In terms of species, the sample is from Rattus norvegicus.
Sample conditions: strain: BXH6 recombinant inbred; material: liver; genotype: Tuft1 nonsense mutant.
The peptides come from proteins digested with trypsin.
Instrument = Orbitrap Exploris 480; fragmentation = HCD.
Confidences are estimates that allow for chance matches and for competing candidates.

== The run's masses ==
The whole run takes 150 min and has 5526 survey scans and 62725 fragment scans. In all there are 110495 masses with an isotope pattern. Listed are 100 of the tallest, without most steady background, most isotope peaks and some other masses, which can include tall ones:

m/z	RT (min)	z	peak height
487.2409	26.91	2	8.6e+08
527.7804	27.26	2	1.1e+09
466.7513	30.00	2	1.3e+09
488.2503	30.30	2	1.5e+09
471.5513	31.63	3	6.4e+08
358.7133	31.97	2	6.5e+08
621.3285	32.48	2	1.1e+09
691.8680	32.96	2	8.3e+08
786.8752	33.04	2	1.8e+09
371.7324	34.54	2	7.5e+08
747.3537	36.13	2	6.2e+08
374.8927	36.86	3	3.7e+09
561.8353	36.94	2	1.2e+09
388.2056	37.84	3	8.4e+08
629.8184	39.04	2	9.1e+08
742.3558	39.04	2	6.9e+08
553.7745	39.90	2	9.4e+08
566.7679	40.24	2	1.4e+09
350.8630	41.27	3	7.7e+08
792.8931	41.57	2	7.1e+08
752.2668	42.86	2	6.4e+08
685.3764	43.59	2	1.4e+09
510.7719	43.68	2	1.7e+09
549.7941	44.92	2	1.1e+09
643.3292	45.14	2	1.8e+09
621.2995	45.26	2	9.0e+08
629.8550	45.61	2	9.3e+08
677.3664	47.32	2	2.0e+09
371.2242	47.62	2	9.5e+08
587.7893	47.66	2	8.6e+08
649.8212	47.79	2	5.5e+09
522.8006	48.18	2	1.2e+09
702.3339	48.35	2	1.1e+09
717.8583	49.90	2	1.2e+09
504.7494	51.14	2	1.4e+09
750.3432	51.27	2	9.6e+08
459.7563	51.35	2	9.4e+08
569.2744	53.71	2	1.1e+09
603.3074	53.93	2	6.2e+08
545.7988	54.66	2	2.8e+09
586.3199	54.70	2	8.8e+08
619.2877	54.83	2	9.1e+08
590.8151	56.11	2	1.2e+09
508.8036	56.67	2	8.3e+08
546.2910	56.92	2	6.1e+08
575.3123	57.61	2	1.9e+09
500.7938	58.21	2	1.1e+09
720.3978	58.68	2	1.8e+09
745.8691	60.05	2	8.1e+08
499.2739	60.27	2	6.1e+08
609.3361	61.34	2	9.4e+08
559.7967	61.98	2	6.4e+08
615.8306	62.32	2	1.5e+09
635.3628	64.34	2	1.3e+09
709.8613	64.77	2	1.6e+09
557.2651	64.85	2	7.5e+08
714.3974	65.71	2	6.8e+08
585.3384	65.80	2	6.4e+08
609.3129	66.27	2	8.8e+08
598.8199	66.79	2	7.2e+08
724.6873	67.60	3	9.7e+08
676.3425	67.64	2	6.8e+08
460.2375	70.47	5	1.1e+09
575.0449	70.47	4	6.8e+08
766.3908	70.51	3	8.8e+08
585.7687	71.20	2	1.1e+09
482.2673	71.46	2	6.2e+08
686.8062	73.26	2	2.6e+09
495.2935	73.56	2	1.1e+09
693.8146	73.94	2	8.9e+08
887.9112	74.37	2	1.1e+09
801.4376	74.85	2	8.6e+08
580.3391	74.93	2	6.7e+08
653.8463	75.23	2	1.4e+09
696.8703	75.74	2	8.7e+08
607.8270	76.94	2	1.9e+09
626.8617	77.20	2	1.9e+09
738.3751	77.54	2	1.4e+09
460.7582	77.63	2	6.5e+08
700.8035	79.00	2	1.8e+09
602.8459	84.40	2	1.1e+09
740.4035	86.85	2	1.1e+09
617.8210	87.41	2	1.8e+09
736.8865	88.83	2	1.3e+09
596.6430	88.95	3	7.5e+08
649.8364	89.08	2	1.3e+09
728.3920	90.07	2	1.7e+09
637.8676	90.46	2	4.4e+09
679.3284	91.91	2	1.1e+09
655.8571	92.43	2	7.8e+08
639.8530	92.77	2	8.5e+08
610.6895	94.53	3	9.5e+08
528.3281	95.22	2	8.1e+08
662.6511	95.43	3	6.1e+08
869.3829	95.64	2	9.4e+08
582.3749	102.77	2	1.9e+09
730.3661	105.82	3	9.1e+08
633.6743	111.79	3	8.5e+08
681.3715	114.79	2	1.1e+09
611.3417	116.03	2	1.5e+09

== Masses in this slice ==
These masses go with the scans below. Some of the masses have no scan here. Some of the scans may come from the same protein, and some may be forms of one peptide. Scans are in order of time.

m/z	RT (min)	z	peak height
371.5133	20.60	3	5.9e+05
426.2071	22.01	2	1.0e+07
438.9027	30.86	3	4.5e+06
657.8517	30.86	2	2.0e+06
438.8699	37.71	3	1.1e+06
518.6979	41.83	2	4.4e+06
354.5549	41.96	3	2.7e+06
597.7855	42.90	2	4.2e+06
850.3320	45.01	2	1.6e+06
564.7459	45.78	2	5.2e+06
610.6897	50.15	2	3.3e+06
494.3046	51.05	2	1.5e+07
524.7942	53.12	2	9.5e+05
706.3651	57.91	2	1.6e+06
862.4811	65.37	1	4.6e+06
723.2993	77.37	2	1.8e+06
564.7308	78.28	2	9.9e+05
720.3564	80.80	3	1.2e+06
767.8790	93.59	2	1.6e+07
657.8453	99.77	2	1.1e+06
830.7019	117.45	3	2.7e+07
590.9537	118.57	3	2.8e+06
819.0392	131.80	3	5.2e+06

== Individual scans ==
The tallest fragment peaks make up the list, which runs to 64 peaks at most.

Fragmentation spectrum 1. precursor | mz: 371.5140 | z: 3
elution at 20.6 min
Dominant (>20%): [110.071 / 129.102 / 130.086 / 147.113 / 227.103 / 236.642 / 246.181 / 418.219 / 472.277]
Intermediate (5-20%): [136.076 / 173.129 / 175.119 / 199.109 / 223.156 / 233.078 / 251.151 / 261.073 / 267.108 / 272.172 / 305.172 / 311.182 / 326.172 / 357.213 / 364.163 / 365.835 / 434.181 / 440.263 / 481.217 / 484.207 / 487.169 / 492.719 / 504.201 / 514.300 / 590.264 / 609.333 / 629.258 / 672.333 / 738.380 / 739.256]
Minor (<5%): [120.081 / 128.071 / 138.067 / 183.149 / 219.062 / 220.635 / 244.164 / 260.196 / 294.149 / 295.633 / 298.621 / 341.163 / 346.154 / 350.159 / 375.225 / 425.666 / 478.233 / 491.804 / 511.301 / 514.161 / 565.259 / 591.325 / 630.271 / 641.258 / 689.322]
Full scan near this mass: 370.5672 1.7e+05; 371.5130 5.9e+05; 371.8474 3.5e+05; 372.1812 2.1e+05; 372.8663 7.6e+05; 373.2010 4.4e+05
Peptide: KC[Methylthio]PEHPEVK
ID confidence: near certain, 99%
Protein: Ubiquitin carboxyl-terminal hydrolase 16 (Usp16, Q2KJ09)
Marked peaks:
immonium H: 110.07
y1-18: 129.10
y1-17: 130.09
y1: 147.11
internal PE-28: 199.11
internal PE: 227.10
y4^2: 236.64
y2: 246.18
b2-17: 261.07
internal EH: 267.11
y5^2: 305.17
internal PEV: 326.17
y3-18: 357.21
internal PEH: 364.16
parent-17^3: 365.84
y3: 375.23
y7^2: 418.22
b7-17^2: 425.67
b7^2: 434.18
y4: 472.28
y8-17^2: 484.21
b4-17: 487.17
y8^2: 492.72
b4: 504.20
y5-18: 591.33
y5: 609.33
b5: 641.26
internal PEHPEV: 689.32
y6: 738.38

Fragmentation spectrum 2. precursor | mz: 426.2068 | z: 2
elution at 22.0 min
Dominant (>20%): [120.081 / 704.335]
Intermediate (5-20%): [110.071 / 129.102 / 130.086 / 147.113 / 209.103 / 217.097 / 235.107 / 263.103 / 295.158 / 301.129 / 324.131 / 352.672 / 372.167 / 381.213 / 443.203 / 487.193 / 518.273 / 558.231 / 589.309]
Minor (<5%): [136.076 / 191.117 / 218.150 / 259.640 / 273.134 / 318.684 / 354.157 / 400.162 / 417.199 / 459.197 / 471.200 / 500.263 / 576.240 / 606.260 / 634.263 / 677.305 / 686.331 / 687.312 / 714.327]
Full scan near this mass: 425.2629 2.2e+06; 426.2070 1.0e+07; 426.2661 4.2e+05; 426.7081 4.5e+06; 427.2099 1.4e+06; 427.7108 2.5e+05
Peptide: FDAHYAK
ID confidence: near certain, 99%
Protein: Sulfotransferase 1A1 (Sult1a1, P17988)
Marked peaks:
immonium H: 110.07
immonium F: 120.08
y1-18: 129.10
y1-17: 130.09
immonium Y: 136.08
y1: 147.11
internal AH: 209.10
y2: 218.15
a2: 235.11
y4^2: 259.64
b2: 263.10
internal HY-28: 273.13
y5^2: 295.16
internal HY: 301.13
internal DAH: 324.13
y6^2: 352.67
internal AHY: 372.17
y3: 381.21
parent-18^2: 417.20
a4: 443.20
b4: 471.20
internal DAHY: 487.19
y4-18: 500.26
y4: 518.27
y5: 589.31
b5: 634.26
y6-18: 686.33
y6-17: 687.31
y6: 704.34

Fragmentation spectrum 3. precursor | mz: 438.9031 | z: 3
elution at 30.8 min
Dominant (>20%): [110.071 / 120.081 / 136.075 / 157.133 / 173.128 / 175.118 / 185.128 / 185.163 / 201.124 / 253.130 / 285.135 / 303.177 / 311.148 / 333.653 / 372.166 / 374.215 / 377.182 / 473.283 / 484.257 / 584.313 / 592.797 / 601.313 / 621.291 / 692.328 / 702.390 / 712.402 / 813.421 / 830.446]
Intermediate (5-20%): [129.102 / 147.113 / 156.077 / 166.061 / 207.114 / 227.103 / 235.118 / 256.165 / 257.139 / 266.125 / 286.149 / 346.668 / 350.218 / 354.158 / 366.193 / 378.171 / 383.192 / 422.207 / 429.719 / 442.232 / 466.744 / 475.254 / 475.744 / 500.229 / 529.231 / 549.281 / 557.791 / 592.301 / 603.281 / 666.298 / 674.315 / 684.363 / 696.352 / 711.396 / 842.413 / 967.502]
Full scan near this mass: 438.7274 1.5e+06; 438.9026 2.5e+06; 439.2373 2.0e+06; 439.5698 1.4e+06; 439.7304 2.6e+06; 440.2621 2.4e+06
Peptide: LSFHQTQVAQR
ID confidence: near certain, 99%
Protein: FAST kinase domain-containing protein 4 (Tbrg4, Q5M9G9)
Marked peaks:
immonium H: 110.07
immonium F: 120.08
a2: 173.13
y1: 175.12
b2: 201.12
internal FH-28: 257.14
internal HQ: 266.13
internal FH: 285.14
y2-17: 286.15
y2: 303.18
internal SFH-18: 354.16
internal SFH: 372.17
y3: 374.22
y4: 473.28
y8-18^2: 475.25
y8-17^2: 475.74
y8^2: 484.26
internal SFHQ: 500.23
y9-17^2: 549.28
y9^2: 557.79
y5-17: 584.31
y10-18^2: 592.30
y10-17^2: 592.80
y10^2: 601.31
b6-18: 696.35
y6: 702.39
y7-17: 813.42
y7: 830.45
b7: 842.41
y8: 967.50

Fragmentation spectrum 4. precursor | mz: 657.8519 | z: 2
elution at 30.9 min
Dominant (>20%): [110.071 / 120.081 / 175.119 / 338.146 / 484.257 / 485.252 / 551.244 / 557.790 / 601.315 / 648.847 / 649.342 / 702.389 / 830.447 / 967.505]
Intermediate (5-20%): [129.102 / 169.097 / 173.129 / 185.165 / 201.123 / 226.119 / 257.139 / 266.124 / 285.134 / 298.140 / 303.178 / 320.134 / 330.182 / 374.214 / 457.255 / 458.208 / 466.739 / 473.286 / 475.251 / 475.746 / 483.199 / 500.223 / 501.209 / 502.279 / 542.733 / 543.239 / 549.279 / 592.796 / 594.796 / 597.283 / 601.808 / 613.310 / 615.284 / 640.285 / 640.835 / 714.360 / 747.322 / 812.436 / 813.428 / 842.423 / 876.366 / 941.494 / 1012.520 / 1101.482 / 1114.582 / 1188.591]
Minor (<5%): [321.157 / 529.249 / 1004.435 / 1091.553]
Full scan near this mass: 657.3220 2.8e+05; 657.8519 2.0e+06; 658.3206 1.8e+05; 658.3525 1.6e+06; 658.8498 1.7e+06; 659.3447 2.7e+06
The same neutral mass as scan 3, at another charge and at about the same time. The peaks in common include scan 3's y3, y4, y6, y7, y8, y8^2, y9^2 and y10^2.
Peptide: LSFHQTQVAQR
ID confidence: near certain, 99%
Protein: FAST kinase domain-containing protein 4 (Tbrg4, Q5M9G9)
Marked peaks:
immonium H: 110.07
immonium F: 120.08
a2: 173.13
y1: 175.12
b2: 201.12
internal FH-28: 257.14
internal HQ: 266.12
internal FH: 285.13
y2: 303.18
b3-18: 330.18
y3: 374.21
a4: 457.26
y4: 473.29
y8-18^2: 475.25
y8-17^2: 475.75
y8^2: 484.26
b4: 485.25
internal SFHQ: 500.22
y9-17^2: 549.28
y9^2: 557.79
y10-17^2: 592.80
y10^2: 601.32
b5: 613.31
parent-18^2: 648.85
parent-17^2: 649.34
y6: 702.39
b6: 714.36
y7-18: 812.44
y7-17: 813.43
y7: 830.45
b7: 842.42
b8: 941.49
y8: 967.51
b9: 1012.52
y9: 1114.58

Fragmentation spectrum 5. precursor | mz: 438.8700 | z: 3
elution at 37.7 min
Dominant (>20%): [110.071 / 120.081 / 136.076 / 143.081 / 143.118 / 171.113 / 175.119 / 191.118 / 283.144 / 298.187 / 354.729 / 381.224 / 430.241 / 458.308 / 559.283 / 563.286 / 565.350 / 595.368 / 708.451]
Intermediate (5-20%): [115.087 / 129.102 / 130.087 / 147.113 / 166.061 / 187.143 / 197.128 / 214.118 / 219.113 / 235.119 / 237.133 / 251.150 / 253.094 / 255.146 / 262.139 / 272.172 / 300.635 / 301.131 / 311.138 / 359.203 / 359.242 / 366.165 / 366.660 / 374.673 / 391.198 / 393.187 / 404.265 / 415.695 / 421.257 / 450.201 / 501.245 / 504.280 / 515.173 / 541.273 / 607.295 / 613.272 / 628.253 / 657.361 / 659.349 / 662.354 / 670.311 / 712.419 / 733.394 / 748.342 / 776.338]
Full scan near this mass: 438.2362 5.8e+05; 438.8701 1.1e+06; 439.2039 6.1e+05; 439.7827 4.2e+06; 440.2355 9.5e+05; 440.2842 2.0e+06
Peptide: LDHC[Methylthio]LQEASPR
ID confidence: near certain, 99%
Protein: GH3 domain containing (Ghdc, D3ZX06)
Marked peaks:
immonium H: 110.07
y1: 175.12
y2-17: 255.15
y2: 272.17
y3: 359.20
y4: 430.24
b4: 515.17
y5-18: 541.27
y5: 559.28
b5: 628.25
y6-17: 670.31

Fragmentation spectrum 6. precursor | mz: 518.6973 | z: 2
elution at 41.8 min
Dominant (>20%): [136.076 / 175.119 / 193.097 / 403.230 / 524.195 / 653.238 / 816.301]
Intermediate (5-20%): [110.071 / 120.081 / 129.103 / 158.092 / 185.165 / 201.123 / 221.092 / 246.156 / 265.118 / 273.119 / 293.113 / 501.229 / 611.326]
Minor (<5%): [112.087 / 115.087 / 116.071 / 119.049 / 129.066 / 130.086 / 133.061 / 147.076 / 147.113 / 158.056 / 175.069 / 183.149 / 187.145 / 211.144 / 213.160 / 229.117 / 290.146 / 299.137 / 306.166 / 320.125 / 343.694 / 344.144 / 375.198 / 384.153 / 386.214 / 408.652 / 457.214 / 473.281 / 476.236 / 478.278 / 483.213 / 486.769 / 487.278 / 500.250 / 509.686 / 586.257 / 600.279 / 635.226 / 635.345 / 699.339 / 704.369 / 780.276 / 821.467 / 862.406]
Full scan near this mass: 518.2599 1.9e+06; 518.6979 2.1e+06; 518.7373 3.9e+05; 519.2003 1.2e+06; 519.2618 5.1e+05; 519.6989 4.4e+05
Peptide: GYYEC[Methylthio]EAR
ID confidence: near certain, 99%
Protein: Cell adhesion molecule CEACAM1 (Ceacam1, P16573)
Marked peaks:
immonium R-17: 112.09
immonium Y: 136.08
y1-17: 158.09
y1: 175.12
a2: 193.10
b2: 221.09
y2: 246.16
internal YE-28: 265.12
internal YE: 293.11
y3: 375.20
b3: 384.15
y6^2: 408.65
parent-18^2: 509.69
y4: 524.20
y5-18: 635.23
y5: 653.24
y6: 816.30

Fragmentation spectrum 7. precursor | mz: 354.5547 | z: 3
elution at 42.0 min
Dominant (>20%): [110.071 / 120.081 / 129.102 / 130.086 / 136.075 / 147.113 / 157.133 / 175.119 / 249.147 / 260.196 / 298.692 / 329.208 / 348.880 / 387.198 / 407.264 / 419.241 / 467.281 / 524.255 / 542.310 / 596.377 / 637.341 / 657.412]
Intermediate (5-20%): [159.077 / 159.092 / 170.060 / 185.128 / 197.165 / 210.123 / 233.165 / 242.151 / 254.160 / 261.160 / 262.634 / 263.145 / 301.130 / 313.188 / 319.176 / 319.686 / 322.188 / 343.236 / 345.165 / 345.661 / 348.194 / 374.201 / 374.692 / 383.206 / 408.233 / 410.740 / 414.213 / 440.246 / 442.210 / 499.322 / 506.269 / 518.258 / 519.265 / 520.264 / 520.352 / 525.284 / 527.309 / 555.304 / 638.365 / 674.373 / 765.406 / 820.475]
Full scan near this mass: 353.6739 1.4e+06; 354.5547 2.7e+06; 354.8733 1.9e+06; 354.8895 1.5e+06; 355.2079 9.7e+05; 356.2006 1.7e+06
Peptide: KLYHLFLK
ID confidence: near certain, 99%
Protein: Succinate--CoA ligase [GDP-forming] subunit beta, mitochondrial (Suclg2, A0A8I6AHY6)
Marked peaks:
immonium H: 110.07
immonium F: 120.08
y1-18: 129.10
y1-17: 130.09
immonium Y: 136.08
y1: 147.11
y2: 260.20
b4-17^2: 263.15
b5-17^2: 319.69
y5^2: 329.21
parent-17^3: 348.88
y3: 407.26
y6^2: 410.74
internal LYH: 414.21
y7^2: 467.28
y4: 520.35
b4-17: 525.28
b4: 542.31
b5-17: 638.37
y5: 657.41
y6: 820.48
Probably mixed in: LALQLHPDR/3 at m/z 354.87, with y1 175.12, b2 185.13, y3 387.20, y4 524.26, y5 637.34, y6 765.41

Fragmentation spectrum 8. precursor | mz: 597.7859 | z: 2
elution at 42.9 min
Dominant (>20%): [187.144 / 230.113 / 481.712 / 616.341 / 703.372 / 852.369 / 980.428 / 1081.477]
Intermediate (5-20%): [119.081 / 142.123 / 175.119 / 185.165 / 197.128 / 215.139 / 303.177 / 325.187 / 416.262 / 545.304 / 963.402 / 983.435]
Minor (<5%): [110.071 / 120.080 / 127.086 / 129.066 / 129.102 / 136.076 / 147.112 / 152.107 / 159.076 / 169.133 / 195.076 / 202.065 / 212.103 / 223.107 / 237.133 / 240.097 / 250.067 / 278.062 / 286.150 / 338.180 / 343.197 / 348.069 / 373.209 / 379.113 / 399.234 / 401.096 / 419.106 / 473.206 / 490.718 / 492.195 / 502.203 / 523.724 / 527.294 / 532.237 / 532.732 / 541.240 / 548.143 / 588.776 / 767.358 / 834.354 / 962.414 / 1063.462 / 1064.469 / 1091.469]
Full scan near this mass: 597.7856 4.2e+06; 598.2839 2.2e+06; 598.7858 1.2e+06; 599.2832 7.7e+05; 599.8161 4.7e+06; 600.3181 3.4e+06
Peptide: ITQC[Methylthio]SAEIQR
ID confidence: near certain, 99%
Protein: Syntaxin-7 (Stx7, O70257)
Marked peaks:
internal SA: 159.08
y1: 175.12
a2: 187.14
b2-18: 197.13
internal TQ-18: 212.10
b2: 215.14
internal TQ: 230.11
internal QC[Methylthio]-28: 250.07
internal QC[Methylthio]: 278.06
y2-17: 286.15
y2: 303.18
b3-18: 325.19
b3: 343.20
internal TQC[Methylthio]: 379.11
y3-17: 399.23
y3: 416.26
y8-18^2: 481.71
y8^2: 490.72
b4: 492.20
y4-18: 527.29
y9-18^2: 532.24
y9-17^2: 532.73
y9^2: 541.24
y4: 545.30
parent-18^2: 588.78
y5: 616.34
y6: 703.37
y7-18: 834.35
y7: 852.37
y8-18: 962.41
y8-17: 963.40
y8: 980.43
y9-18: 1063.46
y9-18 iso1: 1064.47
y9: 1081.48

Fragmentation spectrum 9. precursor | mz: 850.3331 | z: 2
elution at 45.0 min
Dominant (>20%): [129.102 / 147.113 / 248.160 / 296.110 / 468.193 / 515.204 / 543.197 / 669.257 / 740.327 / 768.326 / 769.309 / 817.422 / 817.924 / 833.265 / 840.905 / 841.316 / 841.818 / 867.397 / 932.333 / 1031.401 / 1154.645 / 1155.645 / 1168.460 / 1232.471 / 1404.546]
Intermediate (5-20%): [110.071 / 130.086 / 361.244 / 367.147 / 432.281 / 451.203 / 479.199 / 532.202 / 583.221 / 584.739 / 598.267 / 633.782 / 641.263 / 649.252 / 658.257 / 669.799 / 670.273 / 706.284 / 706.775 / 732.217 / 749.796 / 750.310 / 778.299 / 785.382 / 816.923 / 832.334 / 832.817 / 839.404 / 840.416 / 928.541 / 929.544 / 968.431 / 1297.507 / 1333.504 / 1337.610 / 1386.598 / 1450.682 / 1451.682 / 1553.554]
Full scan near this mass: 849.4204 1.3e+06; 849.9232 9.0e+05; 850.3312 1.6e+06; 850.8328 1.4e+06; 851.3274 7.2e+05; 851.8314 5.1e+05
Peptide: GSGSNEHVVTC[Methylthio]DTAC[Methylthio]K
ID confidence: near certain, 99%
Protein: Transmembrane protein 214 (Tmem214, A1L1L2)
Marked peaks:
immonium H: 110.07
y1-18: 129.10
y1-17: 130.09
y1: 147.11
y2: 296.11
y3: 367.15
y4: 468.19
b6: 532.20
y5: 583.22
y10^2: 584.74
a7: 641.26
y11^2: 649.25
b13-18^2: 658.26
b7: 669.26
y12^2: 706.28
y6: 732.22
a8: 740.33
y13^2: 749.80
b8-18: 750.31
b8: 768.33
y14-18^2: 769.31
y14^2: 778.30
y7: 833.27
a9: 839.40
parent-18^2: 841.32
parent-17^2: 841.82
b9: 867.40
y8: 932.33
b10: 968.43
y9: 1031.40
y10: 1168.46
b12: 1232.47
y11: 1297.51
b13: 1333.50
b14: 1404.55
b15: 1553.55
Probably mixed in: SNM[Oxidation]GHPEPASGLAALTK/2 at m/z 848.92, with y2 248.16, y3 361.24, y4 432.28, b5 543.20, y10 928.54, y12 1154.65

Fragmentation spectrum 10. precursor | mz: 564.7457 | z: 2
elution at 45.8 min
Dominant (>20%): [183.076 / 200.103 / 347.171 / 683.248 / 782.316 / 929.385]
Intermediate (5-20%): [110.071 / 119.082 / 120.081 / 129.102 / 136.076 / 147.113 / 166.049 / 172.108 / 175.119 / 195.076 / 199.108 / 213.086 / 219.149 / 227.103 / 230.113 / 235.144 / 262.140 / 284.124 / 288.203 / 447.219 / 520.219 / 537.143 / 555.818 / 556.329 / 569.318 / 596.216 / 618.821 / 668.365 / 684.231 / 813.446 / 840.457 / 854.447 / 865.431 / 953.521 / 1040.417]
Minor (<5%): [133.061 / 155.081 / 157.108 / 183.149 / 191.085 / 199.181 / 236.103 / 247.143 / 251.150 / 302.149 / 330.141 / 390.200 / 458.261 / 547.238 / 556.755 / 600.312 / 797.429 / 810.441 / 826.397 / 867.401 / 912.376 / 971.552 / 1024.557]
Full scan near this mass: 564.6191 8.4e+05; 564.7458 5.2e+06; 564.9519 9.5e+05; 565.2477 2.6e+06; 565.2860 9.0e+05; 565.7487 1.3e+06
Peptide: AQFVSC[Methylthio]GQDK
ID confidence: near certain, 99%
Protein: Echinoderm microtubule-associated protein-like 2 (Eml2, Q6P6T4)
Marked peaks:
immonium F: 120.08
y1-18: 129.10
y1: 147.11
a2: 172.11
b2-17: 183.08
b2: 200.10
internal FV-28: 219.15
internal FV: 247.14
y2: 262.14
b3-17: 330.14
b3: 347.17
y3: 390.20
y4: 447.22
y9-18^2: 520.22
y5: 596.22
y6: 683.25
y7: 782.32
y8: 929.39
y9-17: 1040.42

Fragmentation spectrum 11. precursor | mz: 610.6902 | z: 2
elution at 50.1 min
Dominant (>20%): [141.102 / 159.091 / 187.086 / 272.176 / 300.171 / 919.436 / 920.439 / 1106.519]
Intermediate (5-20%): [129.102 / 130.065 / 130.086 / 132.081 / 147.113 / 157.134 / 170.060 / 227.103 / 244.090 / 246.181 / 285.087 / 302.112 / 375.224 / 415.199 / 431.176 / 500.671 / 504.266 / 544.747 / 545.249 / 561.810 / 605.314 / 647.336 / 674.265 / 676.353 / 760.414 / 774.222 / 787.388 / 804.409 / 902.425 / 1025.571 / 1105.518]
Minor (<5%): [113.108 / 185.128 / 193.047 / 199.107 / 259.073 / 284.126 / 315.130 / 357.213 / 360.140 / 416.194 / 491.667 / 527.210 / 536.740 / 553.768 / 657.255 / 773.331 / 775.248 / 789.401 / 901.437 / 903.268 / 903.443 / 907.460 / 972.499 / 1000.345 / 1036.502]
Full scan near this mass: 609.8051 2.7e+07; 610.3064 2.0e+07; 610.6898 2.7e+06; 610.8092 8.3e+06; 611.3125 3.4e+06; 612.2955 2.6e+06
Peptide: C[Methylthio]APEGTGGC[Methylthio]C[Methylthio]GK
ID confidence: very likely, 90%
Protein: Arsenite methyltransferase (As3mt, Q8VHT6)
Marked peaks:
y1-18: 129.10
y1-17: 130.09
y1: 147.11
a2: 193.05
y10-18^2: 491.67
y10^2: 500.67
y9: 903.27
y10: 1000.35
Probably mixed in: LWDQATEEVK/2 at m/z 609.80, with y2 246.18, b2 300.17, y3 375.22, b3 415.20, y4 504.27, y5 605.31, y6 676.35, y7 804.41, y8 919.44, y9 1105.52

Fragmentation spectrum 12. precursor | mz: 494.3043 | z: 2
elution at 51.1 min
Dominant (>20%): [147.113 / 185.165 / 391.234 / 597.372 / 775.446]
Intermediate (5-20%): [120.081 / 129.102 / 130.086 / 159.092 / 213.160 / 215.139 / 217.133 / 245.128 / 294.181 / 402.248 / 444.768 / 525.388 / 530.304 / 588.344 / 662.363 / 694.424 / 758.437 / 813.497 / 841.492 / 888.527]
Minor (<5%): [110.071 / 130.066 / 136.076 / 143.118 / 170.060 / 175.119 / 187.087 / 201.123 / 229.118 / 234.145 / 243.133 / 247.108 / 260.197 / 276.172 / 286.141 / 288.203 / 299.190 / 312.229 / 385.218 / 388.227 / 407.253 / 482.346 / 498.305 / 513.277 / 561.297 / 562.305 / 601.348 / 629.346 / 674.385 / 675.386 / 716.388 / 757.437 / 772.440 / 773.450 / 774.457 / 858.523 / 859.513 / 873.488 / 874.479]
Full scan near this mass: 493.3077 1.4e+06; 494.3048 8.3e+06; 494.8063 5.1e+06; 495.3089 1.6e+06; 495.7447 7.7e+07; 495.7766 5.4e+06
Peptide: VIIRDPFK
ID confidence: near certain, 99%
Protein: Arsenite methyltransferase (As3mt, Q8VHT6)
Marked peaks:
immonium F: 120.08
y1-18: 129.10
y1-17: 130.09
y1: 147.11
a2: 185.17
b2: 213.16
internal PF-28: 217.13
internal PF: 245.13
y2-18: 276.17
y2: 294.18
b5^2: 299.19
internal IRD: 385.22
y6^2: 388.23
y3: 391.23
y7^2: 444.77
b4: 482.35
internal IIRD: 498.31
b5: 597.37
y5: 662.36
b6: 694.42
y6-18: 757.44
y6: 775.45
a7: 813.50
b7: 841.49
y7: 888.53
Probably mixed in: LVVLGSGGVGK/2 at m/z 493.31, with b3 312.23, y7 561.30, y8 674.39, y9 773.45

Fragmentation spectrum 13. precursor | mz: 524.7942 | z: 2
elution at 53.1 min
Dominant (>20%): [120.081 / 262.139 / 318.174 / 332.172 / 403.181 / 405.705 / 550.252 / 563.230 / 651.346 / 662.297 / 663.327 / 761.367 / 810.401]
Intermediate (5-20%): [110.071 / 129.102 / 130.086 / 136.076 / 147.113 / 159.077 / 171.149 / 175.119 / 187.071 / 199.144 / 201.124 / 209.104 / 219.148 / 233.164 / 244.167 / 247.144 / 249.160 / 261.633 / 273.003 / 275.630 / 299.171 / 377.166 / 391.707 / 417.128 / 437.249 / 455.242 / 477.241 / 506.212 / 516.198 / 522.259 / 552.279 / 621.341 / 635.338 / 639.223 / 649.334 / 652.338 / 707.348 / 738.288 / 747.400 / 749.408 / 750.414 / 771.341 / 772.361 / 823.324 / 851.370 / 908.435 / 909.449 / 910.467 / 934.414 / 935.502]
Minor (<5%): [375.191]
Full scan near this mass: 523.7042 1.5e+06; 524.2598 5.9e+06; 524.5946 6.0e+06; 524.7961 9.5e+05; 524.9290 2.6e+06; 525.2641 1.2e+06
Peptide: LGQVVDYVR
ID confidence: very likely, 90%
Protein: Ubiquitin carboxyl-terminal hydrolase 16 (Usp16, Q2KJ09)
Marked peaks:
immonium Y: 136.08
y1: 175.12
b3: 299.17
y3: 437.25
y4: 552.28
y5: 651.35
y6: 750.41
y8: 935.50

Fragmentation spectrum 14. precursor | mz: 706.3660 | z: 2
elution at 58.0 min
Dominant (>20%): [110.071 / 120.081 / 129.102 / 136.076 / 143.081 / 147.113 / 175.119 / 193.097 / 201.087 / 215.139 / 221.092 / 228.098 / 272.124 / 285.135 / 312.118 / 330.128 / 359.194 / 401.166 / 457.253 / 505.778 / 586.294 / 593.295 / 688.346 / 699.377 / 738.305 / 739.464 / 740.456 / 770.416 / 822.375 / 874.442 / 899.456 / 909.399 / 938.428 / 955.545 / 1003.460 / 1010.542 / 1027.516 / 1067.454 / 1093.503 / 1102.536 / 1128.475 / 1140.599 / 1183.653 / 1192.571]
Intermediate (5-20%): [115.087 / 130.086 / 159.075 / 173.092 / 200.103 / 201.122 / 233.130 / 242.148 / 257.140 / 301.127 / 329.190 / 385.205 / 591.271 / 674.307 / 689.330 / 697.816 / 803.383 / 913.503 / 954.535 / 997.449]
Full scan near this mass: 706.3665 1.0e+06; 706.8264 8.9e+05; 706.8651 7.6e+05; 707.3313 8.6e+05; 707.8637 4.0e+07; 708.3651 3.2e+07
Peptide: AAELQEALEQGPR
ID confidence: near certain, 99%
Protein: GH3 domain containing (Ghdc, D3ZX06)
Marked peaks:
a2: 115.09
b2: 143.08
y1: 175.12
b3: 272.12
y3: 329.19
b4: 385.21
y4: 457.25
y5: 586.29
y6: 699.38
y7: 770.42
y8: 899.46
y9: 1027.52
y10: 1140.60

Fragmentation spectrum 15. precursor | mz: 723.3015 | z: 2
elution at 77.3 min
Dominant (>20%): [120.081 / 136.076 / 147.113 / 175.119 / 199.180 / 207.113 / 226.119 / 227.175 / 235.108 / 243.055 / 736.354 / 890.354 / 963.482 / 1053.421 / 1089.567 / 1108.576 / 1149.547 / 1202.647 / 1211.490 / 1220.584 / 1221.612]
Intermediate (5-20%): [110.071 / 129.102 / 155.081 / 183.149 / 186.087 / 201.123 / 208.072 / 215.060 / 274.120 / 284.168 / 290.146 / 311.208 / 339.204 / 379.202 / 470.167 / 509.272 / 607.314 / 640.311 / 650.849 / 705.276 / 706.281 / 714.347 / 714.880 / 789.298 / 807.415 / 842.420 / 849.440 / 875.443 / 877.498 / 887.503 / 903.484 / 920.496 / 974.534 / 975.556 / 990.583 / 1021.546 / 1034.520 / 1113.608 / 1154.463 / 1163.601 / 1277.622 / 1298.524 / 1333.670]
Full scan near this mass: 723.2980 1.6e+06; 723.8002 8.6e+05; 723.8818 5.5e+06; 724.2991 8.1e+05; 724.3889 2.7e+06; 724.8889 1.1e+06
Peptide: FSGTYTC[Methylthio]MNTFK
ID confidence: near certain, 99%
Protein: Dehydrogenase/reductase 3 (Dhrs3, A0ABZ3NNF2)
Marked peaks:
immonium F: 120.08
y1-18: 129.10
immonium Y: 136.08
y1: 147.11
a2: 207.11
b2: 235.11
b3-18: 274.12
y4: 509.27
y5: 640.31
y7: 890.35
y8: 1053.42
y9: 1154.46
y10: 1211.49
y11: 1298.52
Probably mixed in: LLADANLEEVTMK/2 at m/z 723.88, with b2 227.18, y3 379.20, y5 607.31, y6 736.35, y7 849.44, y8 963.48, y9 1034.52, y10 1149.55, y11 1220.58, y12 1333.67

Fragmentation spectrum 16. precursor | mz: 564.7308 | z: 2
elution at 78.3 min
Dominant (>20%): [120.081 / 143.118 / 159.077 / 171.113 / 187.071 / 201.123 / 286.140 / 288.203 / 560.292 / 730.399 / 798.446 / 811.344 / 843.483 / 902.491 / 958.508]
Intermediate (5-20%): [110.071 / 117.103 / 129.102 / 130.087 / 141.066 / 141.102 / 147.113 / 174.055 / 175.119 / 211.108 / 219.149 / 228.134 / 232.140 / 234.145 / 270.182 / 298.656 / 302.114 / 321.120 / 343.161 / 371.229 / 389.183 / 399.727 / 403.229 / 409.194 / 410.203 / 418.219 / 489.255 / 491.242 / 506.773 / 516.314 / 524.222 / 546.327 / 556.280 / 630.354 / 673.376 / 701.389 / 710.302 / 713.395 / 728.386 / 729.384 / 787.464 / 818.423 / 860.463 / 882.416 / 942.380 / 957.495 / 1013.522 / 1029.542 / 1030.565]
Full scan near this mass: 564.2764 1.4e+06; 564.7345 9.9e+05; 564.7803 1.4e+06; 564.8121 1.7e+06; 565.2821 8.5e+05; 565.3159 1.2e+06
Peptide: GEMTWDC[Methylthio]IK
ID confidence: very likely, 90%
Protein: Transmembrane protein 214 (Tmem214, A1L1L2)
Marked peaks:
y1-18: 129.10
y1-17: 130.09
y1: 147.11
a2: 159.08
b2: 187.07
y3: 409.19
y4: 524.22
y5: 710.30
y6: 811.34
y7: 942.38
Probably mixed in: VADIGLAAWGR/2 at m/z 564.81, with b2 171.11, y1 175.12, y2 232.14, b3 286.14, y3 418.22, y4 489.26, y5 560.29, y6 673.38, y7 730.40, y8 843.48, y9 958.51, y10 1029.54

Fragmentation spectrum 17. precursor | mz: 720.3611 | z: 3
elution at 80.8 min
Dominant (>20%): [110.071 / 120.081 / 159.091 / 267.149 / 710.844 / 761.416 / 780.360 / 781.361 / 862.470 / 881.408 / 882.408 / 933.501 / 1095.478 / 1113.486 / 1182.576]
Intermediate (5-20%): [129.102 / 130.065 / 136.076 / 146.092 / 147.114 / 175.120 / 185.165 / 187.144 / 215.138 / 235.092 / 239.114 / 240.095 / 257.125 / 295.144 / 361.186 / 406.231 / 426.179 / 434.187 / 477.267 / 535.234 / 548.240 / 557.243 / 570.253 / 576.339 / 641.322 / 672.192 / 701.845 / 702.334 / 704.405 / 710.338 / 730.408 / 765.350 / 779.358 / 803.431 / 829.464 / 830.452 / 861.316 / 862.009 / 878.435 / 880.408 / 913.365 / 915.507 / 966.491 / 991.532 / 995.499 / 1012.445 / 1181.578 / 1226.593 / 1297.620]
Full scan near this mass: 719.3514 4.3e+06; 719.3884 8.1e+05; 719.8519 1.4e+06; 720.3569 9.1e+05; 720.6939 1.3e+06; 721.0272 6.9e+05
Peptide: C[Methylthio]LAVHPDMVTIATGQVAGTTK
ID confidence: near certain, 99%
Protein: Echinoderm microtubule-associated protein-like 2 (Eml2, Q6P6T4)
Marked peaks:
immonium H: 110.07
y1-18: 129.10
y1: 147.11
a2: 235.09
y4: 406.23
y5: 477.27
b10-18^2: 548.24
b10^2: 557.24
b5: 570.25
y6: 576.34
y7: 704.41
y8: 761.42
y9: 862.47
b8: 913.37
y10-18: 915.51
y10: 933.50
b9: 1012.45
b10-18: 1095.48
b10: 1113.49
b11: 1226.59
b12: 1297.62

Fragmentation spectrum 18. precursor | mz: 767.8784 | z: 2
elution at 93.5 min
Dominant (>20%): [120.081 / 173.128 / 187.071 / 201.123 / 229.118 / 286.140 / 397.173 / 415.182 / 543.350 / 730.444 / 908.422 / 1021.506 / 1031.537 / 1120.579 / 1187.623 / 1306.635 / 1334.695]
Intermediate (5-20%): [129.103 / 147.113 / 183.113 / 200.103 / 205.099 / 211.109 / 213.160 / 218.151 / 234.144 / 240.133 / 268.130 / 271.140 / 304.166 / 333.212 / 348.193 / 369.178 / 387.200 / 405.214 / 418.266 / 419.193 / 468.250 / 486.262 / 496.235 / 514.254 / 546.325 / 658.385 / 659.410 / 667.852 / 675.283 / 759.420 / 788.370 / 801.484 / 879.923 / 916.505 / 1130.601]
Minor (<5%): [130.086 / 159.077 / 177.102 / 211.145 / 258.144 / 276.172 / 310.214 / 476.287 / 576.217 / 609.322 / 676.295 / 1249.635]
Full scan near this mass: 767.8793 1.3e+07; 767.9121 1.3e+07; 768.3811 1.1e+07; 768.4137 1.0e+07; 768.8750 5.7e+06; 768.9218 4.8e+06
Peptide: EVGEVLC[Methylthio]TDPLVSK
ID confidence: near certain, 99%
Protein: Succinate-semialdehyde dehydrogenase, mitochondrial (Aldh5a1, P51650)
Marked peaks:
y1-18: 129.10
y1-17: 130.09
y1: 147.11
internal GE-28: 159.08
internal GE: 187.07
a2: 201.12
b2-18: 211.11
internal PL: 211.15
internal VL: 213.16
b2: 229.12
y2: 234.14
a3: 258.14
b3-18: 268.13
b3: 286.14
internal PLV: 310.21
y3: 333.21
b4-18: 397.17
b4: 415.18
b5-18: 496.24
b5: 514.25
y5: 543.35
b6-18: 609.32
y6: 658.39
y7: 759.42
y8: 908.42
y9: 1021.51
y10: 1120.58
y12: 1306.64
Probably mixed in: TVFGVDDAALQSLAK/2 at m/z 767.91, with y2 218.15, b3 348.19, b4 405.21, y4 418.27, y5 546.33, y6 659.41, y7 730.44, y8 801.48, y9 916.51, y10 1031.54, y11 1130.60, y12 1187.62, y13 1334.70

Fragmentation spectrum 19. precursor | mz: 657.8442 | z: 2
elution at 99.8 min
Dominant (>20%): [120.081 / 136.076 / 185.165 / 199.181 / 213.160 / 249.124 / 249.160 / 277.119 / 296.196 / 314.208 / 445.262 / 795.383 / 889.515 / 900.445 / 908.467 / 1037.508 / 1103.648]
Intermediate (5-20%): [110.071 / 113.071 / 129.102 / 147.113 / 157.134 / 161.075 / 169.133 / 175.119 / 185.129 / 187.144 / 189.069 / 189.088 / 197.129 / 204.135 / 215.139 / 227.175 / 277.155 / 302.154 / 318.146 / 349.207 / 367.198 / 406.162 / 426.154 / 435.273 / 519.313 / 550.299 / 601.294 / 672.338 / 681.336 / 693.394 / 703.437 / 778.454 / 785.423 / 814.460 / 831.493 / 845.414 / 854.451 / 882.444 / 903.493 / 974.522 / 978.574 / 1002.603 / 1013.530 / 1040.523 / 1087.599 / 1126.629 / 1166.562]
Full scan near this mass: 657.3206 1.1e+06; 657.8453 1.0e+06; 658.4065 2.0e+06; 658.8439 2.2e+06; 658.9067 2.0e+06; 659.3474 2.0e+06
Peptide: GMLLDLAYAYGK
ID confidence: near certain, 99%
Protein: FAST kinase domain-containing protein 4 (Tbrg4, Q5M9G9)
Marked peaks:
y1-18: 129.10
immonium Y: 136.08
y1: 147.11
a2: 161.08
b2: 189.07
y2: 204.14
b3: 302.15
y3: 367.20
y5: 601.29
y6: 672.34
y7: 785.42
y8-18: 882.44
y8: 900.45
y9: 1013.53

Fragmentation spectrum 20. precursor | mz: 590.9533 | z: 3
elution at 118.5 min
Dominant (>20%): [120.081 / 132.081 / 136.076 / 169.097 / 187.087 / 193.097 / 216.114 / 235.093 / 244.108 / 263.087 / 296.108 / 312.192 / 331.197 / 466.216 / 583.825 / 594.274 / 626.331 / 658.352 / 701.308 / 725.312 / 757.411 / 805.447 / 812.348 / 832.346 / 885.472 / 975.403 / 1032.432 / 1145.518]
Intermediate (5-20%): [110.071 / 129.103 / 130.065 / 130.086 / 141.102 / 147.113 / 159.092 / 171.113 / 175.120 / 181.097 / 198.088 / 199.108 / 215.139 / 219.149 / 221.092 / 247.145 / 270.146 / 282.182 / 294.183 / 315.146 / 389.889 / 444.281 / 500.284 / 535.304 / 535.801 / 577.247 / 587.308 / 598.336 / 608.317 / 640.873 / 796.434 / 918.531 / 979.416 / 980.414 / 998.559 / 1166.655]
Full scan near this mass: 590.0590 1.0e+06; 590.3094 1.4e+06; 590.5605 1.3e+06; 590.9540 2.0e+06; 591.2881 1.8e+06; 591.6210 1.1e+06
Peptide: GWAPTLIGYSMQGLC[Methylthio]K
ID confidence: near certain, 99%
Protein: Solute carrier family 25 member 3 (Slc25a3, P16036)
Marked peaks:
y1-18: 129.10
y1-17: 130.09
immonium Y: 136.08
internal AP-28: 141.10
y1: 147.11
immonium W: 159.09
internal AP: 169.10
internal IG: 171.11
internal PT-18: 181.10
internal GY-28: 193.10
internal PT: 199.11
internal TL: 215.14
a2: 216.11
internal GY: 221.09
internal LC[Methylthio]-28: 235.09
b2: 244.11
internal LC[Methylthio]: 263.09
internal APT: 270.15
internal PTL-18: 294.18
y2: 296.11
internal PTL: 312.19
b3: 315.15
y4: 466.22
y5-17: 577.25
y5: 594.27
a6: 598.34
b6-18: 608.32
b6: 626.33
y6: 725.31
b8: 796.43
y7: 812.35
y8: 975.40
y9: 1032.43
y10: 1145.52

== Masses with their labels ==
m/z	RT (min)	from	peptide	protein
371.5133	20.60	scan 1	KC[Methylthio]PEHPEVK	Usp16
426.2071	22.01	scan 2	FDAHYAK	Sult1a1
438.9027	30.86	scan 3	LSFHQTQVAQR	Tbrg4
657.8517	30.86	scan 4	LSFHQTQVAQR	Tbrg4
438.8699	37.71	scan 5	LDHC[Methylthio]LQEASPR	Ghdc
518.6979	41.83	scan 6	GYYEC[Methylthio]EAR	Ceacam1
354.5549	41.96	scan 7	KLYHLFLK	Suclg2
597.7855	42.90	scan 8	ITQC[Methylthio]SAEIQR	Stx7
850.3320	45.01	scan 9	GSGSNEHVVTC[Methylthio]DTAC[Methylthio]K	Tmem214
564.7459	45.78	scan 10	AQFVSC[Methylthio]GQDK	Eml2
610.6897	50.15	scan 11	C[Methylthio]APEGTGGC[Methylthio]C[Methylthio]GK	As3mt
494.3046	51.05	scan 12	VIIRDPFK	As3mt
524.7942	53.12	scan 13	LGQVVDYVR	Usp16
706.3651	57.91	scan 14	AAELQEALEQGPR	Ghdc
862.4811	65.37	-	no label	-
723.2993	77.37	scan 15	FSGTYTC[Methylthio]MNTFK	Dhrs3
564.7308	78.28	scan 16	GEMTWDC[Methylthio]IK	Tmem214
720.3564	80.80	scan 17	C[Methylthio]LAVHPDMVTIATGQVAGTTK	Eml2
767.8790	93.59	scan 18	EVGEVLC[Methylthio]TDPLVSK	Aldh5a1
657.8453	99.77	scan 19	GMLLDLAYAYGK	Tbrg4
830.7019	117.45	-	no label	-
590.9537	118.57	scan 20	GWAPTLIGYSMQGLC[Methylthio]K	Slc25a3
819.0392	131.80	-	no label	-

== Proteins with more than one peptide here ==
- Scans 1 and 13: 2 peptides of Ubiquitin carboxyl-terminal hydrolase 16 (Usp16, Q2KJ09). These scans cover residues 130-138 and 530-538 of its 826 residues.
- Scans 3, 4 and 19: 2 peptides of FAST kinase domain-containing protein 4 (Tbrg4, Q5M9G9). These scans cover residues 291-313 of its 629 residues.
- Scans 5 and 14: 2 peptides of GH3 domain containing (Ghdc, D3ZX06). These scans cover residues 235-247 and 457-467 of its 527 residues.
- Scans 9 and 16: 2 peptides of Transmembrane protein 214 (Tmem214, A1L1L2). These scans cover residues 452-467 and 645-653 of its 685 residues.
- Scans 10 and 17: 2 peptides of Echinoderm microtubule-associated protein-like 2 (Eml2, Q6P6T4). These scans cover residues 110-130 and 390-399 of its 649 residues.
- Scans 11 and 12: 2 peptides of Arsenite methyltransferase (As3mt, Q8VHT6). These scans cover residues 335-342 and 354-365 of its 369 residues.